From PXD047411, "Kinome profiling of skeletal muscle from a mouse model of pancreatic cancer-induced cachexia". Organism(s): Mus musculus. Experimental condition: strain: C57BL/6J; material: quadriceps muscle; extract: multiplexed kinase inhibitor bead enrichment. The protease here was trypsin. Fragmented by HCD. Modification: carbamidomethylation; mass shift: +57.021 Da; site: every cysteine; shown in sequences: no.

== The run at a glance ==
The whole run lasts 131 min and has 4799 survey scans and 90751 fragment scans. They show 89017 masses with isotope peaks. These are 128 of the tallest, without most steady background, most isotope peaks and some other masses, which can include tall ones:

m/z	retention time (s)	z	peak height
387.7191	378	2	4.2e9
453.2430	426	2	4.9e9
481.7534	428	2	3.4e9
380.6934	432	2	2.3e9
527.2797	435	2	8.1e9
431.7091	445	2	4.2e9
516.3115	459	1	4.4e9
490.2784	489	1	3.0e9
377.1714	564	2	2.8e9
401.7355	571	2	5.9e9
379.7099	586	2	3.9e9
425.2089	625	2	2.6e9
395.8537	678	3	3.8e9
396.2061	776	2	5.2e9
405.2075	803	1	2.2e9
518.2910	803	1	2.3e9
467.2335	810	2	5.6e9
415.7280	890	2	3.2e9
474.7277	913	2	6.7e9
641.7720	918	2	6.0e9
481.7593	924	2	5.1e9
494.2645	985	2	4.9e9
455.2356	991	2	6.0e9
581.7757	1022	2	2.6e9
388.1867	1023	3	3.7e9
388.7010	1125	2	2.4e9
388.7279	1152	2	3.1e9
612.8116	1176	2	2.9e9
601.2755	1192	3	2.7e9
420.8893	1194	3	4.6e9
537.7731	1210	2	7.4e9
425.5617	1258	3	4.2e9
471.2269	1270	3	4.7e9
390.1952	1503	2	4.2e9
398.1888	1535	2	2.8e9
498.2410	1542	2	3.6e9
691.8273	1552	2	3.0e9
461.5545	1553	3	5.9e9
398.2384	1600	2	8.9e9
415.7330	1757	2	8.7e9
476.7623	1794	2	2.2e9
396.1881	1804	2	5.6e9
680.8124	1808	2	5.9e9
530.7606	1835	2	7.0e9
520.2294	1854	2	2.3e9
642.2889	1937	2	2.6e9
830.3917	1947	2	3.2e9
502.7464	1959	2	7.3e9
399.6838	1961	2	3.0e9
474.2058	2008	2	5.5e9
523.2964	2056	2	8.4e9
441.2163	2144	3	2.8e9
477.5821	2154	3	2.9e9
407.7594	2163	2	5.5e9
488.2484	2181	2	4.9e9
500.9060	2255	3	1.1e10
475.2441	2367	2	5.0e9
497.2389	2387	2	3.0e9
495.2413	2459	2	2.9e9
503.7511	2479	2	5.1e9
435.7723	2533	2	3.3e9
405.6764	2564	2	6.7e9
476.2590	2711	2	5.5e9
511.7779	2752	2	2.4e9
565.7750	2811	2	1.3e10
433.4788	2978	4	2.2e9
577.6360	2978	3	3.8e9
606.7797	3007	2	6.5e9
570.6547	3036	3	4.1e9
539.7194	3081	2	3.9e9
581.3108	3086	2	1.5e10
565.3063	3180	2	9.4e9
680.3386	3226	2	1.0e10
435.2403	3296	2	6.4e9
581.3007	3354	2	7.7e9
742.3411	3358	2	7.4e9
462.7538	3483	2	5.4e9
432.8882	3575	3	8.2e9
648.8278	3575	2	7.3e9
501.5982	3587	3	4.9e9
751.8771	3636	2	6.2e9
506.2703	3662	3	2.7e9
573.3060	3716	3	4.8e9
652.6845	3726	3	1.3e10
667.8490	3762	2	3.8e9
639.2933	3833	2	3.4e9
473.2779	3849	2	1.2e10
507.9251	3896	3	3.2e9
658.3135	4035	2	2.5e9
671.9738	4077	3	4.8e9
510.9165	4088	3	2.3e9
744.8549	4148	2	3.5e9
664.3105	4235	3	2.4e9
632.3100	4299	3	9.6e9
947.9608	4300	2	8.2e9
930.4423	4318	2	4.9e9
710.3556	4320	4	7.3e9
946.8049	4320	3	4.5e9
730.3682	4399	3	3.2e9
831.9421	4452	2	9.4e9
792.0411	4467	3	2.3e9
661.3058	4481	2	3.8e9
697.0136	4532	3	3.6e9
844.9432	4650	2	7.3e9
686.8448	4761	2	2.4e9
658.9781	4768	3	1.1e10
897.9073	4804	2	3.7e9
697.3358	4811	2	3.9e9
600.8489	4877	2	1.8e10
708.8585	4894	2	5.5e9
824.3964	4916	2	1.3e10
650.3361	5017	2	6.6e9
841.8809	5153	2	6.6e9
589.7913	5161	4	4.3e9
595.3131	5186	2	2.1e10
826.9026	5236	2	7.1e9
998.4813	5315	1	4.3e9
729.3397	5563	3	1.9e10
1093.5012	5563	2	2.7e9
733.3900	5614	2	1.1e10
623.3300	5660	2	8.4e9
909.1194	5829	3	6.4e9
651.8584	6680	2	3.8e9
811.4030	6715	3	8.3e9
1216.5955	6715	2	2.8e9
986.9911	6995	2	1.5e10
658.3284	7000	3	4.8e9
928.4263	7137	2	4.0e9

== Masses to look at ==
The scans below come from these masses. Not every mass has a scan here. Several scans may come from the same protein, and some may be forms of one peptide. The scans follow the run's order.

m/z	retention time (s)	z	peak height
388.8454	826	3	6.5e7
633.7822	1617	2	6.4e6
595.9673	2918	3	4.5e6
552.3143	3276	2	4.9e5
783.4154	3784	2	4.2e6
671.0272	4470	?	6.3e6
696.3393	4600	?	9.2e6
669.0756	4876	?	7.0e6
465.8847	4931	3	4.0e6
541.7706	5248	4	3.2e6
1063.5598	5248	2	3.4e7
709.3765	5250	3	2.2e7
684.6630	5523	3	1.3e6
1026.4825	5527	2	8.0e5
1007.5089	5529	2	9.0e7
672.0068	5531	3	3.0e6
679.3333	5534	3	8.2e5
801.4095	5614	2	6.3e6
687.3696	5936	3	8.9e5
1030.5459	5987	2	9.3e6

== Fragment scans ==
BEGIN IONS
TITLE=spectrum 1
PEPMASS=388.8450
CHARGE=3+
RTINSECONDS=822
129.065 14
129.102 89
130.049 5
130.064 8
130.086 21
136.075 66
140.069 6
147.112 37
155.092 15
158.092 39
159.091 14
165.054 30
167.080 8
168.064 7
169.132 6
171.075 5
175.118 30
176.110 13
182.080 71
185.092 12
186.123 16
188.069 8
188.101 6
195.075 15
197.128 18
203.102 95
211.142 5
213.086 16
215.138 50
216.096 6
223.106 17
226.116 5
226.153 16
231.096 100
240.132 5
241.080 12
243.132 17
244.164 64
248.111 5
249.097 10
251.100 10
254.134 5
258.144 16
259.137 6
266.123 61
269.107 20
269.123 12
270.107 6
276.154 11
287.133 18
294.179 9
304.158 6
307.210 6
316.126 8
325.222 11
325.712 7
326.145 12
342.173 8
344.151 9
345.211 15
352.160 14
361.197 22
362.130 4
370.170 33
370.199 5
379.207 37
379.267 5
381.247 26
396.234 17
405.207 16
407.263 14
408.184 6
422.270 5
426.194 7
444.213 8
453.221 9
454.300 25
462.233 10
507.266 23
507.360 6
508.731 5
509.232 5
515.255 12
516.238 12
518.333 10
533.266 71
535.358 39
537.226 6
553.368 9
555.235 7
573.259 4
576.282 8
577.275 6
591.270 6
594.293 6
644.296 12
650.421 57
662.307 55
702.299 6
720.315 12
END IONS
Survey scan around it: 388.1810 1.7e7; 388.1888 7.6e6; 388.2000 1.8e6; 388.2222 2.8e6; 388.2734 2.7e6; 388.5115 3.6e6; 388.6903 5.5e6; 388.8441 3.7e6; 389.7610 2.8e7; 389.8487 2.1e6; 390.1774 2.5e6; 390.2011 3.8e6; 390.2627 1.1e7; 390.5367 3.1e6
Proposed peptide: EEGKEEWEK as its M+1 isotope
Confidence in the match: strong, 85%
Alternatives: none close
Peak assignments: 129.10 (y1-H2O); 130.09 (y1-NH3); 147.11 (y1); 159.09 (W immonium); 223.11 (y3-NH3(2+)); 231.10 (a2); 241.08 (b2-H2O); 258.14 (y2-H2O); 276.15 (y2); 287.13 (b5(2+)); 426.19 (b4-H2O); 444.21 (b4); 453.22 (y7(2+)); 462.23 (y3); 508.73 (y8-H2O(2+)); 509.23 (y8-NH3(2+)); 555.24 (b5-H2O); 573.26 (b5); 591.27 (y4); 702.30 (b6); 720.32 (y5)

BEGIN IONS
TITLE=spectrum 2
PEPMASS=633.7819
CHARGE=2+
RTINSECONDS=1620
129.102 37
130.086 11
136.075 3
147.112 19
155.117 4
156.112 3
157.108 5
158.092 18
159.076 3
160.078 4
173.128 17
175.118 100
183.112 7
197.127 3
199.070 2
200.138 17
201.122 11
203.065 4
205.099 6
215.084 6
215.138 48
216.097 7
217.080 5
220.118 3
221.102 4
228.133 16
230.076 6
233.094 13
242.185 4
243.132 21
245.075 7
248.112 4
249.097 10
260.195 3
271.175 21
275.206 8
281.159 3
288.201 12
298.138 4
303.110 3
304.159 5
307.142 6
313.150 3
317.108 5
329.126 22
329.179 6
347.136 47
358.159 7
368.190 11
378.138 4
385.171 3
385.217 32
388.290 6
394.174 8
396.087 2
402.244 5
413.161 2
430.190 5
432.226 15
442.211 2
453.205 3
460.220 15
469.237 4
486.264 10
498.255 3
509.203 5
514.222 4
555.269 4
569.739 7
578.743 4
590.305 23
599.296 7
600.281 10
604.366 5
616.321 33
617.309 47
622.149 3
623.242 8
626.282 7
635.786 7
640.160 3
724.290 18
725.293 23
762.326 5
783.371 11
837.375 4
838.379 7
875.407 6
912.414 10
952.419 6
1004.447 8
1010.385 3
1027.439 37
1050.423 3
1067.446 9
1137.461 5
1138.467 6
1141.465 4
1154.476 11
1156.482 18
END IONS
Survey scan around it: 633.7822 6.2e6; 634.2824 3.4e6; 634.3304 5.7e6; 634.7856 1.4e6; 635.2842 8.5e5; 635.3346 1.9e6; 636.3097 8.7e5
Proposed peptide: LSDNLTNDSCK
Confidence in the match: strong, 90%
Alternatives: none close
Peak assignments: 129.10 (y1-H2O); 130.09 (y1-NH3); 147.11 (y1); 173.13 (a2); 183.11 (b2-H2O); 201.12 (b2); 298.14 (b3-H2O); 307.14 (y2); 394.17 (y3); 413.16 (b4-NH3); 430.19 (b4); 509.20 (y4); 623.24 (y5); 724.29 (y6); 837.38 (y7)

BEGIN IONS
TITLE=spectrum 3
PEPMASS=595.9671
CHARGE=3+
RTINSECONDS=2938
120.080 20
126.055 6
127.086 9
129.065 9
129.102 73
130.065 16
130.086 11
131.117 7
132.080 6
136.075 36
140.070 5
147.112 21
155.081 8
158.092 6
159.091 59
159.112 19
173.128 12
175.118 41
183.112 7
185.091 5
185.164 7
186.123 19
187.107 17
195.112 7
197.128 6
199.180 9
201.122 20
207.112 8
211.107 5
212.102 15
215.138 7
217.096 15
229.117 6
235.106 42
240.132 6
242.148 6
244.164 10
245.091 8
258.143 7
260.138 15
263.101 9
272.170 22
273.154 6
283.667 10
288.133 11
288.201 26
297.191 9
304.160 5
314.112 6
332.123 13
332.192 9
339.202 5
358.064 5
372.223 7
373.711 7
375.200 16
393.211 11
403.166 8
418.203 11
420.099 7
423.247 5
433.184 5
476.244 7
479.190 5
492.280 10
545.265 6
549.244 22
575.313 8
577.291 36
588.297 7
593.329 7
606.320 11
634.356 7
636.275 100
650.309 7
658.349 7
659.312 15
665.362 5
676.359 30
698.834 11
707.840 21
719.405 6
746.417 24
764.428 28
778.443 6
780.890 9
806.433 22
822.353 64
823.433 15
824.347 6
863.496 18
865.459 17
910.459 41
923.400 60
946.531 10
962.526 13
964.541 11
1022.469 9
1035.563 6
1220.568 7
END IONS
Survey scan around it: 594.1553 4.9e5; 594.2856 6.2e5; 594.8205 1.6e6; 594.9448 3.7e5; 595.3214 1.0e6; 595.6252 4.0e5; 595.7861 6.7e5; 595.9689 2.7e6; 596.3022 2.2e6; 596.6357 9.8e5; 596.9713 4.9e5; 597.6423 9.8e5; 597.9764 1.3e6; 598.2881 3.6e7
Proposed peptide: VSGKPPPTVTWSMNER
Confidence in the match: very strong, 99%
Alternatives: none close
Peak assignments: 158.09 (y1-NH3); 159.09 (W immonium); 159.11 (a2); 173.13 (int(TV-CO)); 175.12 (y1); 183.11 (int(TV-H2O)); 186.12 (int(GK)); 187.11 (b2); 195.11 (int(PP)); 201.12 (int(TV)); 260.14 (int(TW-CO)); 273.15 (int(SGK)); 283.67 (b6(2+)); 288.13 (int(TW)); 304.16 (y2); 332.19 (b7(2+)); 372.22 (b4); 373.71 (b8-H2O(2+)); 393.21 (int(PPPT)); 403.17 (y6-NH3(2+)); 418.20 (y3); 423.25 (b9-H2O(2+)); 492.28 (int(PPPTV)); 549.24 (y4); 593.33 (int(PPPTVT)); 636.28 (y5); 650.31 (y11-H2O(2+)); 659.31 (y11(2+)); 698.83 (y12-H2O(2+)); 707.84 (y12(2+)); 746.42 (b8-H2O); 764.43 (b8); 822.35 (y6); 863.50 (b9); 923.40 (y7); 946.53 (b10-H2O); 964.54 (b10); 1022.47 (y8); 1220.57 (y10)

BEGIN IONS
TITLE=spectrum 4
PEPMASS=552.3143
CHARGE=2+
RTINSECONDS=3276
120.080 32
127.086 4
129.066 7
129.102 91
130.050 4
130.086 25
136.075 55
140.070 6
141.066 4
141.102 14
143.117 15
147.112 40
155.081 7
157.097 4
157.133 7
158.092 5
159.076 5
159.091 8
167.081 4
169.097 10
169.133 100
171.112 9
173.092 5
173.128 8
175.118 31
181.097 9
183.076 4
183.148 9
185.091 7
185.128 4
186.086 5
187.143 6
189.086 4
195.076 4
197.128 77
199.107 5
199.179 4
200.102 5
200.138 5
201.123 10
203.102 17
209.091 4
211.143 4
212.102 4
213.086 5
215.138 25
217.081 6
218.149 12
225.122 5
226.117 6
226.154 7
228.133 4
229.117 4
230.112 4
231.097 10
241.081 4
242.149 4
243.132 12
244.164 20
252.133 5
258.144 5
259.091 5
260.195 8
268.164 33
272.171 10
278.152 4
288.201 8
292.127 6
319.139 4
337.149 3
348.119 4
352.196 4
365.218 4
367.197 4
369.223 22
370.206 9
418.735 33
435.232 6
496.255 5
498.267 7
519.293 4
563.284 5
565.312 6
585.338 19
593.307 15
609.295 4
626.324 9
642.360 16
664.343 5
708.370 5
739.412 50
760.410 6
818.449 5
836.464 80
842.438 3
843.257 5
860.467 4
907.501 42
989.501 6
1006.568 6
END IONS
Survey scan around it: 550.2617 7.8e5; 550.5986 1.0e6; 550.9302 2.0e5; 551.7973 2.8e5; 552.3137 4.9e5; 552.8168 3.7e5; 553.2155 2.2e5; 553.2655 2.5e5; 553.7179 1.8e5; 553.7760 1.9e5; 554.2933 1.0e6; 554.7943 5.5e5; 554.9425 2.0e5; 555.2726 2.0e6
Proposed peptide: PVAPPGPPFPK
Confidence in the match: very strong, 99%
Alternatives: none close
Peak assignments: 120.08 (F immonium); 127.09 (int(PG-CO)); 129.10 (y1-H2O); 130.09 (y1-NH3); 141.10 (int(AP-CO)); 143.12 (int(VA-CO)); 147.11 (y1); 155.08 (int(PG)); 169.10 (int(AP)); 169.13 (a2); 171.11 (int(VA)); 197.13 (b2); 226.15 (y2-H2O); 244.16 (y2); 252.13 (int(PPG)); 268.16 (b3); 365.22 (b4); 370.21 (y7(2+)); 418.74 (y8(2+)); 496.26 (int(PGPPF)); 519.29 (b6); 585.34 (y5); 593.31 (int(PPGPPF)); 642.36 (y6); 739.41 (y7); 836.46 (y8); 860.47 (b9); 907.50 (y9); 1006.57 (y10)

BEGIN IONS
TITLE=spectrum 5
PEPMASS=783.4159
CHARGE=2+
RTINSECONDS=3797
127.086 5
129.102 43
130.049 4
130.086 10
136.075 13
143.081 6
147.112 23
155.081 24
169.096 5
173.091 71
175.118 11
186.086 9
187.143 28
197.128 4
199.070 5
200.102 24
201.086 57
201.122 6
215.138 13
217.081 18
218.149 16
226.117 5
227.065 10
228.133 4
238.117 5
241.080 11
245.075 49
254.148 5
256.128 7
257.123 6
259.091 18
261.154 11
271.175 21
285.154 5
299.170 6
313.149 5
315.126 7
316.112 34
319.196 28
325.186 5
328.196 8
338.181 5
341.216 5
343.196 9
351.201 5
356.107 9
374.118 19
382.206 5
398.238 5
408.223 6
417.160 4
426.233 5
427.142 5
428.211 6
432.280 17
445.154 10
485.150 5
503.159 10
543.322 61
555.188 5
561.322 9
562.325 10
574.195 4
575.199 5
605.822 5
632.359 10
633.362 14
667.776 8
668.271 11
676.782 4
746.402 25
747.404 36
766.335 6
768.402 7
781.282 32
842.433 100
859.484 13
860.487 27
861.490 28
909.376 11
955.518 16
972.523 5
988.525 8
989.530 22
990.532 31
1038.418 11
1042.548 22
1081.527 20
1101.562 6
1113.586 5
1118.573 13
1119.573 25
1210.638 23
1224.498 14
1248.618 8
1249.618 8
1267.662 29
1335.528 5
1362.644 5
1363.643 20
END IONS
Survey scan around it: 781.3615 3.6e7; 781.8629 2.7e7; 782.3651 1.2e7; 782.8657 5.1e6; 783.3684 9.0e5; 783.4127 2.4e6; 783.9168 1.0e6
Proposed peptide: AAGVGPASLPSDPVTAR
Confidence in the match: very strong, 99%
Alternatives: none close
Peak assignments: 143.08 (b2); 175.12 (y1); 200.10 (b3); 226.12 (int(GPA)); 228.13 (int(AGV)); 238.12 (int(PAS-H2O)); 254.15 (int(VGP)); 256.13 (int(PAS)); 271.18 (a4); 285.15 (int(AGVG)); 299.17 (b4); 313.15 (int(GPAS)); 325.19 (int(VGPA)); 338.18 (b5-H2O); 543.32 (y5); 605.82 (y12(2+)); 842.43 (y8); 955.52 (y9); 1042.55 (y10); 1113.59 (y11); 1210.64 (y12); 1267.66 (y13)

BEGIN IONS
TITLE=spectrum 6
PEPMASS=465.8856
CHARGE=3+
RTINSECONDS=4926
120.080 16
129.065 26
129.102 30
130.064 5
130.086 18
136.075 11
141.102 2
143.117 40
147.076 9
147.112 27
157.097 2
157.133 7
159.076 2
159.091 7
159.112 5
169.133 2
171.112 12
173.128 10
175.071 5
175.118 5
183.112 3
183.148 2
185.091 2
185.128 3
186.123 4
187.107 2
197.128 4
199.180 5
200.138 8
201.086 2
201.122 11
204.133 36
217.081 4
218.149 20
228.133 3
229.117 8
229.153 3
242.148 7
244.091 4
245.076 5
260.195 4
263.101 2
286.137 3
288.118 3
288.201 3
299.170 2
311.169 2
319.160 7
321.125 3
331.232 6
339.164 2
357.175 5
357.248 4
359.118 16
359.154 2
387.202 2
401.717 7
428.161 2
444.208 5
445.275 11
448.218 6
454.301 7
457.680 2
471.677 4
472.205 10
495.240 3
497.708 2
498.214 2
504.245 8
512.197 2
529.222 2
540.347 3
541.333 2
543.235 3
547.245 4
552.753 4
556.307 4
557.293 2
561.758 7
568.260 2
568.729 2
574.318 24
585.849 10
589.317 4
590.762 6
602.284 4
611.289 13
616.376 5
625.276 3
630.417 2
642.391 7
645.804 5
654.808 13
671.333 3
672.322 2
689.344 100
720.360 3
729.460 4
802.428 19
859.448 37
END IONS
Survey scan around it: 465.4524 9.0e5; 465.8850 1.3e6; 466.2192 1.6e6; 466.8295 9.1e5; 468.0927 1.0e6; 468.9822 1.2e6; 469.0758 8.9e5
Proposed peptide: SSVDLEWSPPLK, carrying a calcium ion in place of two protons (+37.947 Da) at an undetermined site
Confidence in the match: strong, 90%
Alternatives: none close
Peak assignments: 129.10 (y1-H2O); 130.09 (y1-NH3); 147.08 (a2); 147.11 (y1); 159.09 (W immonium); 175.07 (b2); 260.20 (y2); 357.25 (y3); 454.30 (y4); 495.24 (y8-H2O(2+)); 504.25 (y8(2+)); 541.33 (y5); 552.75 (y9-H2O(2+)); 561.76 (y9(2+)); 602.28 (y10-H2O(2+)); 611.29 (y10(2+)); 645.80 (y11-H2O(2+)); 654.81 (y11(2+))

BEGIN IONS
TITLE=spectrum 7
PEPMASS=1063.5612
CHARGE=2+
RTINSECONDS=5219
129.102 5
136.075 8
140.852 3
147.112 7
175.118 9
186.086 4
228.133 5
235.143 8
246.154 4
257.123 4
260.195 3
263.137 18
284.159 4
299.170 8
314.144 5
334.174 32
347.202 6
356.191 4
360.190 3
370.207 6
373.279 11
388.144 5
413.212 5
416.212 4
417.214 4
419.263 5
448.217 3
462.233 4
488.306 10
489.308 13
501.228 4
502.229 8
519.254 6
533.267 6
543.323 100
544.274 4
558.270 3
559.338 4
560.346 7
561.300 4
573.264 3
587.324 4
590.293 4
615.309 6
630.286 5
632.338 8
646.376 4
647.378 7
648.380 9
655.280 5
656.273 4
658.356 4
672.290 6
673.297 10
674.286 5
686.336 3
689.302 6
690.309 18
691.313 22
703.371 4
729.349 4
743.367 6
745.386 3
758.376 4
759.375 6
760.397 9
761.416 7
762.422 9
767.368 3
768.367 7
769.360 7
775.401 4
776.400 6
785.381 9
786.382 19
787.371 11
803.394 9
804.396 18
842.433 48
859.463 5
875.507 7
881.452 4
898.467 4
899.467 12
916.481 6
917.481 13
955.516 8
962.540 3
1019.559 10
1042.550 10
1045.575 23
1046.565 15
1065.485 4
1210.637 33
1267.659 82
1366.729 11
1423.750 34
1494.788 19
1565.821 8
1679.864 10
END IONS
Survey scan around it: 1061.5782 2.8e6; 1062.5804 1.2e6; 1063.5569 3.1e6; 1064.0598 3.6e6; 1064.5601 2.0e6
Relative to scan 5, the neutral mass is about 560.29 Da heavier. The peaks in common include scan 5's y1, y5, y8, y9, y10, y12 and y13. Shifted by that mass: that scan's b2 to 703.37 (b7 here), b3 to 760.40 (b8 here), b4 to 859.46 (b9 here).
Proposed peptide: VYAINAAGVGPASLPSDPVTAR
Confidence in the match: very strong, 99%
Alternatives: none close
Peak assignments: 136.08 (Y immonium); 175.12 (y1); 186.09 (int(NA)); 228.13 (int(IN)); 235.14 (a2); 246.15 (y2); 257.12 (int(NAA)); 263.14 (b2); 299.17 (int(AIN)); 314.14 (int(NAAG)); 334.17 (b3); 347.20 (y3); 370.21 (int(AINA)); 462.23 (int(YAIN)); 543.32 (y5); 544.27 (b5-NH3); 561.30 (b5); 615.31 (b6-NH3); 632.34 (b6); 703.37 (b7); 743.37 (b8-NH3); 745.39 (y7); 760.40 (b8); 842.43 (y8); 859.46 (b9); 898.47 (b10-H2O); 916.48 (b10); 955.52 (y9); 1042.55 (y10); 1210.64 (y12); 1267.66 (y13); 1366.73 (y14); 1423.75 (y15); 1494.79 (y16); 1565.82 (y17); 1679.86 (y18)

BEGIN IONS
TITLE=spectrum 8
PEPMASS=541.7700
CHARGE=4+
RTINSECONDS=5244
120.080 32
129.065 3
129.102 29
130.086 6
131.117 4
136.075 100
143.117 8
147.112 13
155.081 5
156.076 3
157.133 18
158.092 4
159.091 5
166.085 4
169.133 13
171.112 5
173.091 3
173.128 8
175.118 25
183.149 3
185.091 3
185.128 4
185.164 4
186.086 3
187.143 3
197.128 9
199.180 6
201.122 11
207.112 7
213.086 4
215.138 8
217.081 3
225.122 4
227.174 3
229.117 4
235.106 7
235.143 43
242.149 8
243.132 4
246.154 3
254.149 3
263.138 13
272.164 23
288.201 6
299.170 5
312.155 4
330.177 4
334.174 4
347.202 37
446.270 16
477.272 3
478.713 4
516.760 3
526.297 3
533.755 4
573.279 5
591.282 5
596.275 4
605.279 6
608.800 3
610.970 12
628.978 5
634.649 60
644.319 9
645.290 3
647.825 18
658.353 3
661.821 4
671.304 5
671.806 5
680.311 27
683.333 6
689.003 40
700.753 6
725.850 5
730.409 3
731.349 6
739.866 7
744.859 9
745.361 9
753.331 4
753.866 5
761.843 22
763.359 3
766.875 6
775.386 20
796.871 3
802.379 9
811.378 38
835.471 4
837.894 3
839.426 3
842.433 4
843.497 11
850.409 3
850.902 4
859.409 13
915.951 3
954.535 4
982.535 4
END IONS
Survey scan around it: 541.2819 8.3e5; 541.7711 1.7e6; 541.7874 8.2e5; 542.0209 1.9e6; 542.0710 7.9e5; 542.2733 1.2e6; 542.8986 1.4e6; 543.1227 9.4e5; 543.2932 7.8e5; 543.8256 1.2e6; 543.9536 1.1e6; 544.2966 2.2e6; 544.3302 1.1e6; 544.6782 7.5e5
Compared with scan 7, the neutral mass is about 37.94 Da heavier. Recurring here: scan 7's b2, b3, y1, y2 and y3.
Proposed peptide: VYAINAAGVGPASLPSDPVTAR + a calcium ion in place of two protons (+37.947 Da) (site open)
Confidence in the match: strong, 90%
Alternatives: none close
Peak assignments: 136.08 (Y immonium); 158.09 (y1-NH3); 175.12 (y1); 235.14 (a2); 246.15 (y2); 254.15 (int(VGP)); 263.14 (b2); 272.16 (y5(2+)); 299.17 (int(AIN)); 330.18 (y3-NH3); 334.17 (b3); 347.20 (y3); 446.27 (y4); 526.30 (y5-NH3); 731.35 (y15(2+)); 766.88 (y16(2+)); 842.43 (b9-NH3); 850.41 (y18-H2O(2+)); 850.90 (y18-NH3(2+)); 859.41 (y18(2+)); 915.95 (y19(2+))

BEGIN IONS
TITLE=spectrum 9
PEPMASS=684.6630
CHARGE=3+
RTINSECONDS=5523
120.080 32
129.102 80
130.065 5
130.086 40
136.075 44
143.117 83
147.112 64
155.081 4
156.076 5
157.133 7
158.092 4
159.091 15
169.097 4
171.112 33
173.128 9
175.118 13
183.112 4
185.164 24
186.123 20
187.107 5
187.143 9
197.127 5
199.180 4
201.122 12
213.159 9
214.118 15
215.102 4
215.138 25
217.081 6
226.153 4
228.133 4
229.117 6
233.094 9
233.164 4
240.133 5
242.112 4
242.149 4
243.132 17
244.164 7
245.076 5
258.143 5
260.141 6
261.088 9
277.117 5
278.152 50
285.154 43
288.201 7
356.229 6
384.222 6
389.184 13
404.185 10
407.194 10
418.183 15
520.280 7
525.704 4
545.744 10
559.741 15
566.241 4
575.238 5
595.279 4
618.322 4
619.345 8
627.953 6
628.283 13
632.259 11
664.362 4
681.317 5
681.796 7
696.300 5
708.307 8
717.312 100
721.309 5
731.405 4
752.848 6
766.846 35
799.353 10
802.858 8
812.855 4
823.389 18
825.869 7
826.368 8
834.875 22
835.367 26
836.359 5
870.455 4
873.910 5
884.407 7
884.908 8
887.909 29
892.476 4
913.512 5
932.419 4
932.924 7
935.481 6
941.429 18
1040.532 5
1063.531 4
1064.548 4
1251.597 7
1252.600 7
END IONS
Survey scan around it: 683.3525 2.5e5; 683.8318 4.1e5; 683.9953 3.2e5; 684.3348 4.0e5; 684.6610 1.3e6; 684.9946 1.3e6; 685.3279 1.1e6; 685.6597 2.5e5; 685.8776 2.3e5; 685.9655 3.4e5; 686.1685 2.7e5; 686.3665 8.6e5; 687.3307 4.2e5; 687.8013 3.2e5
Proposed peptide: AVNVAGVGEPGEVTDVIEMK, carrying a potassium ion in place of a proton (+37.956 Da) at an undetermined site
Confidence in the match: strong, 90%
Alternatives: none close
Peak assignments: 129.10 (y1-H2O); 130.09 (y1-NH3); 143.12 (a2); 147.11 (y1); 171.11 (b2); 214.12 (int(GVG)); 228.13 (int(VAG)); 260.14 (y2-H2O); 278.15 (y2); 285.15 (b3); 356.23 (a4); 384.22 (b4); 389.18 (y3-H2O); 407.19 (y3); 520.28 (y4); 619.35 (y5); 627.95 (y18(3+)); 721.31 (y13(2+)); 799.35 (y15(2+)); 825.87 (y16-H2O(2+)); 826.37 (y16-NH3(2+)); 834.88 (y16(2+)); 835.37 (b9); 884.41 (y17(2+)); 884.91 (y17(2+) 13C); 932.42 (b10); 932.92 (y18-NH3(2+)); 941.43 (y18(2+)); 1063.53 (y9)

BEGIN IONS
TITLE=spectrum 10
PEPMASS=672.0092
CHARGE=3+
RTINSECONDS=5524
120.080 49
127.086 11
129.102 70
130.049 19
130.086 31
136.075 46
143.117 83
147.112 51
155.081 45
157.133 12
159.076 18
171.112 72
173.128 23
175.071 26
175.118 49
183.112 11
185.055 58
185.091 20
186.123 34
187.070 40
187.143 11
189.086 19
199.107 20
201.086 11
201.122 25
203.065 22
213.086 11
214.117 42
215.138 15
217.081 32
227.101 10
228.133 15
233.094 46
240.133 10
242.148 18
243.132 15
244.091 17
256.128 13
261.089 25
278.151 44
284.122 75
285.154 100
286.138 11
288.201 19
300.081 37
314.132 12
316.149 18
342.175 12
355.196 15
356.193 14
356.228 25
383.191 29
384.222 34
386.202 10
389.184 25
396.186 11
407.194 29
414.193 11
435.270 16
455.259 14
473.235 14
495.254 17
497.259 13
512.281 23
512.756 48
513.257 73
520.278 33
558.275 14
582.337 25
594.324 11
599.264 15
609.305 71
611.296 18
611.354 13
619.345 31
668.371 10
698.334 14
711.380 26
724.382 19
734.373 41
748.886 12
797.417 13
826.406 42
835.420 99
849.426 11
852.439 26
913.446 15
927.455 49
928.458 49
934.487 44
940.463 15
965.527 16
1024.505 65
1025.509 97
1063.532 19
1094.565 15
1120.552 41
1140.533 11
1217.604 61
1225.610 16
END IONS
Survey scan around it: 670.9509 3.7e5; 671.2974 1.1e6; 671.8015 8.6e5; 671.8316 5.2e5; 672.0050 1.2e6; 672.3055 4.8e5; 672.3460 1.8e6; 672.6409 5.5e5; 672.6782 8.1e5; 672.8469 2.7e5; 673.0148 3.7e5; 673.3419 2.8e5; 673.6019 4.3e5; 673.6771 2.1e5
Against scan 9, the neutral mass is about 37.96 Da lighter. The peaks in common include scan 9's b3, b4, y1, y2, y3, y4, y5 and y9. Moved by the same mass: that scan's b9 to 797.42.
Proposed peptide: AVNVAGVGEPGEVTDVIEMK
Confidence in the match: very strong, 99%
Alternatives: none close
Peak assignments: 129.10 (y1-H2O); 130.09 (y1-NH3); 143.12 (a2); 147.11 (y1); 171.11 (b2); 214.12 (int(GVG)); 228.13 (int(VAG)); 278.15 (y2); 284.12 (int(GEP)); 285.15 (b3); 286.14 (int(VGE)); 316.15 (int(VTD)); 342.18 (int(NVAG)); 356.23 (a4); 383.19 (int(VGEP)); 384.22 (b4); 389.18 (y3-H2O); 407.19 (y3); 455.26 (b5); 495.25 (b6-NH3); 512.28 (b6); 520.28 (y4); 594.32 (b7-NH3); 599.26 (int(PGEVTD)); 609.31 (y11(2+)); 611.35 (b7); 619.35 (y5); 668.37 (b8); 734.37 (y6); 797.42 (b9); 835.42 (y7); 913.45 (y18-H2O(2+)); 934.49 (y8); 1063.53 (y9); 1120.55 (y10); 1217.60 (y11)

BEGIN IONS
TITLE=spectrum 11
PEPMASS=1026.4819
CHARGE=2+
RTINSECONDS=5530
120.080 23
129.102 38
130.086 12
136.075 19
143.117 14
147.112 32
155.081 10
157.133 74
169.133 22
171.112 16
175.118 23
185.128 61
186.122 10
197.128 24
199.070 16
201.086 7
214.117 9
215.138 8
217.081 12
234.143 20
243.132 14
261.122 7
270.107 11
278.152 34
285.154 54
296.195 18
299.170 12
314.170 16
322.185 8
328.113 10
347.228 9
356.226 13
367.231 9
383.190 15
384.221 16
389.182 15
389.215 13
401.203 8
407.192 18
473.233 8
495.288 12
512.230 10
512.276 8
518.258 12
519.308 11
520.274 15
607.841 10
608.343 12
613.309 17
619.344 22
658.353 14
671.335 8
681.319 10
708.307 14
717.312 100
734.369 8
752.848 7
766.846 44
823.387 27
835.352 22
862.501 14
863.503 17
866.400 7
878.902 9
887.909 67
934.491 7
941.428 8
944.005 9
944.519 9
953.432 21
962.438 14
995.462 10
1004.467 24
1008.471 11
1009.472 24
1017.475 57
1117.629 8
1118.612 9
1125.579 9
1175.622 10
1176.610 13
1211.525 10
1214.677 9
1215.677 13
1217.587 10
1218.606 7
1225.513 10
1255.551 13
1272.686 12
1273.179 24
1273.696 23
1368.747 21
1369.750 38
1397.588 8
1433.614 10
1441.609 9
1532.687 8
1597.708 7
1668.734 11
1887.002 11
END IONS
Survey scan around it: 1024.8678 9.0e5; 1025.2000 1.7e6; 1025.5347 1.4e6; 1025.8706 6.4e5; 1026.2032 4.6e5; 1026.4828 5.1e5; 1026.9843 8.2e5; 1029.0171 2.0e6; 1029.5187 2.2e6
Compared with scan 10, this peptide measures about 37.94 Da heavier. The peaks in common include scan 10's y1, y2, y3, y4, y5, y6, y8 and y11. Shifted by that mass: scan 10's b9 to 835.35.
Proposed peptide: AVNVAGVGEPGEVTDVIEMK with a calcium ion in place of two protons (+37.947 Da); the site is not settled
Confidence in the match: strong, 90%
Alternatives: none close
Peak assignments: 129.10 (y1-H2O); 130.09 (y1-NH3); 143.12 (a2); 147.11 (y1); 171.11 (b2); 214.12 (int(GVG)); 261.12 (y2-NH3); 278.15 (y2); 285.15 (b3); 356.23 (a4); 383.19 (int(PGEV)); 384.22 (b4); 389.18 (y3-H2O); 407.19 (y3); 512.28 (b6); 520.27 (y4); 619.34 (y5); 734.37 (y6); 835.35 (b9); 934.49 (y8); 941.43 (y18(2+)); 1017.48 (p-H2O(2+)); 1217.59 (y11); 1433.61 (b15); 1441.61 (y13); 1532.69 (b16); 1597.71 (y15); 1668.73 (y16)

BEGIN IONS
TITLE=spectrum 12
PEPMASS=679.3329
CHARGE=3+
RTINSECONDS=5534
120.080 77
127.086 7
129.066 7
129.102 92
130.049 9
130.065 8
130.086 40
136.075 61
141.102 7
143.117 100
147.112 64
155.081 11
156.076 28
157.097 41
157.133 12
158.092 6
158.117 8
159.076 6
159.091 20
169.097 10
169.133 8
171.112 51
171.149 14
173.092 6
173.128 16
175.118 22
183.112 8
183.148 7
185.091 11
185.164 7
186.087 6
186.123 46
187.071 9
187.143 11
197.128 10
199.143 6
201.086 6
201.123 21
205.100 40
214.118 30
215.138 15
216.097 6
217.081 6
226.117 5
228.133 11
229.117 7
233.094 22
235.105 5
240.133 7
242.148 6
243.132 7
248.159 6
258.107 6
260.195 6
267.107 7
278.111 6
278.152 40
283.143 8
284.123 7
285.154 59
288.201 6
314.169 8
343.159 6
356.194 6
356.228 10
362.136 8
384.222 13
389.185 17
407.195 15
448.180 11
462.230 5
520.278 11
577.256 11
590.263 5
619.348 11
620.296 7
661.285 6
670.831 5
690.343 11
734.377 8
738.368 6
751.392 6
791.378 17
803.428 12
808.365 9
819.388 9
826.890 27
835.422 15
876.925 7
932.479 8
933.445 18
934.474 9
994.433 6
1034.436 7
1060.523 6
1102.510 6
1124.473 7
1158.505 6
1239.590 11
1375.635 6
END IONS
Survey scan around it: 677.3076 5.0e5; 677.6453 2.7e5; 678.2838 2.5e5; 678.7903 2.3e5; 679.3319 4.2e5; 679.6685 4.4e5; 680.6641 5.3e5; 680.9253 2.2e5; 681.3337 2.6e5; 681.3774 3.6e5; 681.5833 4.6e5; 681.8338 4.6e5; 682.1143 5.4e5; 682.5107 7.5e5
Against scan 10, this peptide measures about 21.97 Da heavier. The peaks in common include that scan's b4, y1, y2, y3, y4, y5, y6 and y7. Moved by the same mass: that scan's b9 to 819.39.
Proposed peptide: AVNVAGVGEPGEVTDVIEMK + a sodium ion in place of a proton (+21.982 Da) (site open)
Confidence in the match: strong, 90%
Alternatives: none close
Peak assignments: 129.10 (y1-H2O); 130.09 (y1-NH3); 143.12 (a2); 147.11 (y1); 171.11 (b2); 214.12 (int(GVG)); 228.13 (int(VAG)); 278.15 (y2); 284.12 (int(PGE)); 285.15 (b3); 356.23 (a4); 384.22 (b4); 389.19 (y3-H2O); 407.20 (y3); 520.28 (y4); 619.35 (y5); 734.38 (y6); 791.38 (y15(2+)); 819.39 (b9); 826.89 (y16(2+)); 835.42 (y7); 933.45 (y18(2+)); 1102.51 (b12)

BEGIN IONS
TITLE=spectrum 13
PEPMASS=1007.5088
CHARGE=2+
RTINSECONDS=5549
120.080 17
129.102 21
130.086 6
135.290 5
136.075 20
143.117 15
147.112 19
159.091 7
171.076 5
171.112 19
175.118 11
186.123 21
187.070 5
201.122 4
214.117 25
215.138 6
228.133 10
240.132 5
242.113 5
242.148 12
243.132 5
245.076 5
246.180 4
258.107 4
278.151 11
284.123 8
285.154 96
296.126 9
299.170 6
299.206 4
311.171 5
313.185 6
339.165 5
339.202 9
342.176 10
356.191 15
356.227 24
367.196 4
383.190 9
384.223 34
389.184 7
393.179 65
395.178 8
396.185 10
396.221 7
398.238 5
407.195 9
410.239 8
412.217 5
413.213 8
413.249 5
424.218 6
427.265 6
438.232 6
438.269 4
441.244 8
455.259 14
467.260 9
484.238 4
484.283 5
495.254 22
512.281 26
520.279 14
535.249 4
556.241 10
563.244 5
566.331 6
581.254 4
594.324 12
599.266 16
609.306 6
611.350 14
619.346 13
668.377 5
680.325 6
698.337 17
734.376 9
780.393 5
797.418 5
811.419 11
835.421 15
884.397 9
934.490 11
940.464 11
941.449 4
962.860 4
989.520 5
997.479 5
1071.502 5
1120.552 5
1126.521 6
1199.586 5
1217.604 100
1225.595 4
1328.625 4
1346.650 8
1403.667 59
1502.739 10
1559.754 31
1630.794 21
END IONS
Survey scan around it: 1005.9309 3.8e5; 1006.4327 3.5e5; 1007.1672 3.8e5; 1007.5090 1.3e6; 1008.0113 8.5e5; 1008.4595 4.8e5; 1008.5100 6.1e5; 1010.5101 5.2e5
Same neutral mass as scan 10, in a different charge state and at about the same time. The peaks in common include scan 10's y4, y5, y6, y7, y8, y10, y11 and y11(2+).
Proposed peptide: AVNVAGVGEPGEVTDVIEMK
Confidence in the match: very strong, 99%
Alternatives: none close
Peak assignments: 129.10 (y1-H2O); 130.09 (y1-NH3); 143.12 (a2); 147.11 (y1); 171.11 (b2); 186.12 (int(VN-CO)); 187.07 (int(GE)); 201.12 (int(VT)); 214.12 (int(VN)); 215.14 (int(IE-CO)); 228.13 (int(VAG)); 243.13 (int(IE)); 278.15 (y2); 284.12 (int(GEP)); 285.15 (b3); 313.19 (int(VNV)); 342.18 (int(NVAG)); 356.23 (a4); 367.20 (b4-NH3); 383.19 (int(VGEP)); 384.22 (b4); 389.18 (y3-H2O); 407.20 (y3); 427.27 (a5); 438.23 (b5-NH3); 455.26 (b5); 484.24 (int(PGEVT)); 484.28 (a6); 495.25 (b6-NH3); 512.28 (b6); 520.28 (y4); 594.32 (b7-NH3); 599.27 (int(PGEVTD)); 609.31 (y11(2+)); 611.35 (b7); 619.35 (y5); 734.38 (y6); 797.42 (b9); 835.42 (y7); 934.49 (y8); 1120.55 (y10); 1199.59 (y11-H2O); 1217.60 (y11); 1328.63 (y12-H2O); 1346.65 (y12); 1403.67 (y13); 1502.74 (y14); 1559.75 (y15); 1630.79 (y16)

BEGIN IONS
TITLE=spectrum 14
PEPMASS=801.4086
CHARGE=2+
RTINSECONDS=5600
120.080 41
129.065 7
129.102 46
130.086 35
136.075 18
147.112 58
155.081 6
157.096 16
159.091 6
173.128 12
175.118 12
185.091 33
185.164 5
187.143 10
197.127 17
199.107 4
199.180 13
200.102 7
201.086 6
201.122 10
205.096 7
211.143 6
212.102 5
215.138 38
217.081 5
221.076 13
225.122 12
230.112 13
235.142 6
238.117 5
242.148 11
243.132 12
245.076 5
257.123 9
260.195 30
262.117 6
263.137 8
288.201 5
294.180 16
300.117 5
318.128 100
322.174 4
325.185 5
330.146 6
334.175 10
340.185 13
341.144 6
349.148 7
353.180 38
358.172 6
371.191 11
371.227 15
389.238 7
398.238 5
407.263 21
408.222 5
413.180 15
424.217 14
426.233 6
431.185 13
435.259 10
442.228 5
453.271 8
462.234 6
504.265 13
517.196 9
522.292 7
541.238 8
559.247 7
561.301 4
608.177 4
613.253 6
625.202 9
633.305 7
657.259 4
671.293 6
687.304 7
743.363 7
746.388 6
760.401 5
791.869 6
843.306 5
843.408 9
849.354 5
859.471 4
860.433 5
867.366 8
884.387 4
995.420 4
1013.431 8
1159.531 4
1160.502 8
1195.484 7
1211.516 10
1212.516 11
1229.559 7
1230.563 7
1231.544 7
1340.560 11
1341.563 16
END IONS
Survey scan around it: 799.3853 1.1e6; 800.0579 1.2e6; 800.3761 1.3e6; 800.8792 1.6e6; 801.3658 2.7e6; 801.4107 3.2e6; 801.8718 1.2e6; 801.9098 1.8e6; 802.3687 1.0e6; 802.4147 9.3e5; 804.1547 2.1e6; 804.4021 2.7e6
Compared with scan 7, this peptide measures about 524.31 Da lighter. Shared peaks include scan 7's b2, b3, b5, b8 and b9. Moved by the same mass: that scan's y7 to 221.08 (y2 here), y8 to 318.13 (y3 here), y13 to 743.36 (y8 here).
Proposed peptide: VYAINAAGVGPASLPSD
Confidence in the match: moderate, 65%
Alternatives: none close
Peak assignments: 136.08 (Y immonium); 221.08 (y2); 235.14 (a2); 263.14 (b2); 300.12 (y3-H2O); 318.13 (y3); 334.18 (b3); 561.30 (b5); 743.36 (y8); 760.40 (b8); 859.47 (b9)

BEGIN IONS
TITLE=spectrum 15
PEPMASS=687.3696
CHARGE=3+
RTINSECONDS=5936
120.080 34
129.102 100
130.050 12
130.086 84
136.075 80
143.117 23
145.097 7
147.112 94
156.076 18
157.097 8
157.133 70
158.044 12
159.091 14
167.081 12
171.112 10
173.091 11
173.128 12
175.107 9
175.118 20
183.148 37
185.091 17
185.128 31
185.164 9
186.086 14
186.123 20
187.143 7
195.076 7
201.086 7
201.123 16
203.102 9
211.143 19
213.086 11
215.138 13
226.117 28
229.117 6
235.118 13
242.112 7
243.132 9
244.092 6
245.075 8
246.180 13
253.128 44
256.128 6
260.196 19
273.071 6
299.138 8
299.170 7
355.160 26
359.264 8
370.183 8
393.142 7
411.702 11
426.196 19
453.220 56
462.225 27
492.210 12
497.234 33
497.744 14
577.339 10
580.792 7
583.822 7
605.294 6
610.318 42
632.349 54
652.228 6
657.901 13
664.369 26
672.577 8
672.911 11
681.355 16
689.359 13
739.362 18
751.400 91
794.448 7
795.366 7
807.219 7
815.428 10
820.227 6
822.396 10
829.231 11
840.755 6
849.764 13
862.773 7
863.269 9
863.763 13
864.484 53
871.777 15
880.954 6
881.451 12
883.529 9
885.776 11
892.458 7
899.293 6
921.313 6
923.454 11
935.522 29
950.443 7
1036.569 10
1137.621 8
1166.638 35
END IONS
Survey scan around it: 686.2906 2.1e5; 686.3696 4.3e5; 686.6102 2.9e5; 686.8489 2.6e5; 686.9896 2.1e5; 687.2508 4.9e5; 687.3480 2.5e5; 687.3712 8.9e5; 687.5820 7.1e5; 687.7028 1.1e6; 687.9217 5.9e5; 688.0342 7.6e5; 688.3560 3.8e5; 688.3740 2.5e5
Proposed peptide: ALPQEAAIETTAISSSMVIK
Confidence in the match: very strong, 99%
Alternatives: none close
Peak assignments: 129.10 (y1-H2O); 130.09 (y1-NH3); 147.11 (y1); 157.13 (a2); 185.13 (b2); 260.20 (y2); 355.16 (int(PQE)); 359.26 (y3); 393.14 (int(SSSM)); 426.20 (int(PQEA)); 497.23 (int(PQEAA)); 577.34 (y5); 610.32 (b6); 664.37 (y6); 681.36 (b7); 751.40 (y7); 864.48 (y8); 880.95 (y17-H2O(2+)); 881.45 (y17-NH3(2+)); 935.52 (y9); 1036.57 (y10); 1137.62 (y11)

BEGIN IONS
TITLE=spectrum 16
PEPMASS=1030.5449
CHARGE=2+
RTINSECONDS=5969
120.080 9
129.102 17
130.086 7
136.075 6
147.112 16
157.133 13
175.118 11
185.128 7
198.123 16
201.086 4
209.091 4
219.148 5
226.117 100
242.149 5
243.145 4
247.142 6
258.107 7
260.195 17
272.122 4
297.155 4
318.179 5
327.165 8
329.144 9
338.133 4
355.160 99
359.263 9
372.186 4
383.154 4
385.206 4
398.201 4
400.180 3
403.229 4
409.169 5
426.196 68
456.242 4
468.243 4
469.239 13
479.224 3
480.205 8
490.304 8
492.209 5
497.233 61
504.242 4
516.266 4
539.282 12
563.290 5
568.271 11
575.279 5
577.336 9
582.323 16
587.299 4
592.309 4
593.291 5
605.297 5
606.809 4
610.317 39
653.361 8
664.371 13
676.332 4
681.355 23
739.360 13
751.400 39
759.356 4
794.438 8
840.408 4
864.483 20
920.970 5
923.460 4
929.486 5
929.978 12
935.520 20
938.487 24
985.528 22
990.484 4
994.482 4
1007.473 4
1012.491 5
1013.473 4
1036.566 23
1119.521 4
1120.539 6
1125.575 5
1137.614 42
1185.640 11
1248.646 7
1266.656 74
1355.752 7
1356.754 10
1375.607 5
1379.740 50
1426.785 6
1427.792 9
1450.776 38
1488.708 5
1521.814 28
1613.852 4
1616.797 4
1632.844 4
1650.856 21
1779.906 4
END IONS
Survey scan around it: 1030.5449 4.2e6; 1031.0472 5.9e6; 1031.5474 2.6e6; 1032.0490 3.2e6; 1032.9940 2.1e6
The same neutral mass as scan 15, in a different charge state. Recurring here: that scan's y3, y5, y6, y7, y8, y9, y10 and y11.
Proposed peptide: ALPQEAAIETTAISSSMVIK
Confidence in the match: very strong, 99%
Alternatives: none close
Peak assignments: 129.10 (y1-H2O); 130.09 (y1-NH3); 147.11 (y1); 157.13 (a2); 185.13 (b2); 198.12 (int(PQ-CO)); 201.09 (int(EA)); 226.12 (int(PQ)); 258.11 (int(QE)); 260.20 (y2); 272.12 (int(EAA)); 329.14 (int(QEA)); 355.16 (int(PQE)); 359.26 (y3); 385.21 (int(EAAI)); 400.18 (int(QEAA)); 426.20 (int(PQEA)); 468.24 (int(LPQE)); 490.30 (y4); 497.23 (int(PQEAA)); 539.28 (b5); 577.34 (y5); 582.32 (a6); 592.31 (b6-H2O); 593.29 (b6-NH3); 610.32 (b6); 653.36 (a7); 664.37 (y6); 681.36 (b7); 751.40 (y7); 794.44 (b8); 864.48 (y8); 929.49 (y18-H2O(2+)); 929.98 (y18-NH3(2+)); 935.52 (y9); 938.49 (y18(2+)); 1036.57 (y10); 1125.58 (b11); 1137.61 (y11); 1248.65 (y12-H2O); 1266.66 (y12); 1379.74 (y13); 1450.78 (y14); 1521.81 (y15); 1632.84 (y16-H2O); 1650.86 (y16)

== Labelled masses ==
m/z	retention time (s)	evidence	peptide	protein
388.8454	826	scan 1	EEGKEEWEK as its M+1 isotope	Ttn
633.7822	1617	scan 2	LSDNLTNDSCK	Ttn
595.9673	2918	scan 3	VSGKPPPTVTWSMNER	Ttn
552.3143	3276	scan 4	PVAPPGPPFPK	Ttn
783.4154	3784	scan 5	AAGVGPASLPSDPVTAR	Ttn
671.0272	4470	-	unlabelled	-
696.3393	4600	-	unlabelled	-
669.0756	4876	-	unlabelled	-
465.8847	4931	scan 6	SSVDLEWSPPLK + a calcium ion in place of two protons (+37.947 Da) (site open)	Ttn
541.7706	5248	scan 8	VYAINAAGVGPASLPSDPVTAR plus a calcium ion in place of two protons (+37.947 Da), site not determined	Ttn
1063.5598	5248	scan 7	VYAINAAGVGPASLPSDPVTAR	Ttn
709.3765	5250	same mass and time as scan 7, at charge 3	VYAINAAGVGPASLPSDPVTAR	Ttn
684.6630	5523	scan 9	AVNVAGVGEPGEVTDVIEMK with a potassium ion in place of a proton (+37.956 Da); the site is not settled	Ttn
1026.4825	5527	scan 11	AVNVAGVGEPGEVTDVIEMK and a calcium ion in place of two protons (+37.947 Da), position not fixed by the fragments	Ttn
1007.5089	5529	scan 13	AVNVAGVGEPGEVTDVIEMK	Ttn
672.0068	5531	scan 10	AVNVAGVGEPGEVTDVIEMK	Ttn
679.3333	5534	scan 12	AVNVAGVGEPGEVTDVIEMK with a sodium ion in place of a proton (+21.982 Da) (unlocalised)	Ttn
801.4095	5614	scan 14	VYAINAAGVGPASLPSD (uncertain)	Ttn, if the peptide is right
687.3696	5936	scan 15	ALPQEAAIETTAISSSMVIK	Ttn
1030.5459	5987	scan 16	ALPQEAAIETTAISSSMVIK	Ttn

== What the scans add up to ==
- Scans 1, 2, 3, 4, 5, 6, 7, 8, 9, 10, 11, 12, 13, 15 and 16: 9 peptides of Titin (Ttn, A2ASS6). These scans cover residues 18184-18205, 18207-18217, 18224-18235, 18250-18258, 18286-18305, 18337-18372 and 18413-18423 of its 35213 residues. Scan 14 may belong here too.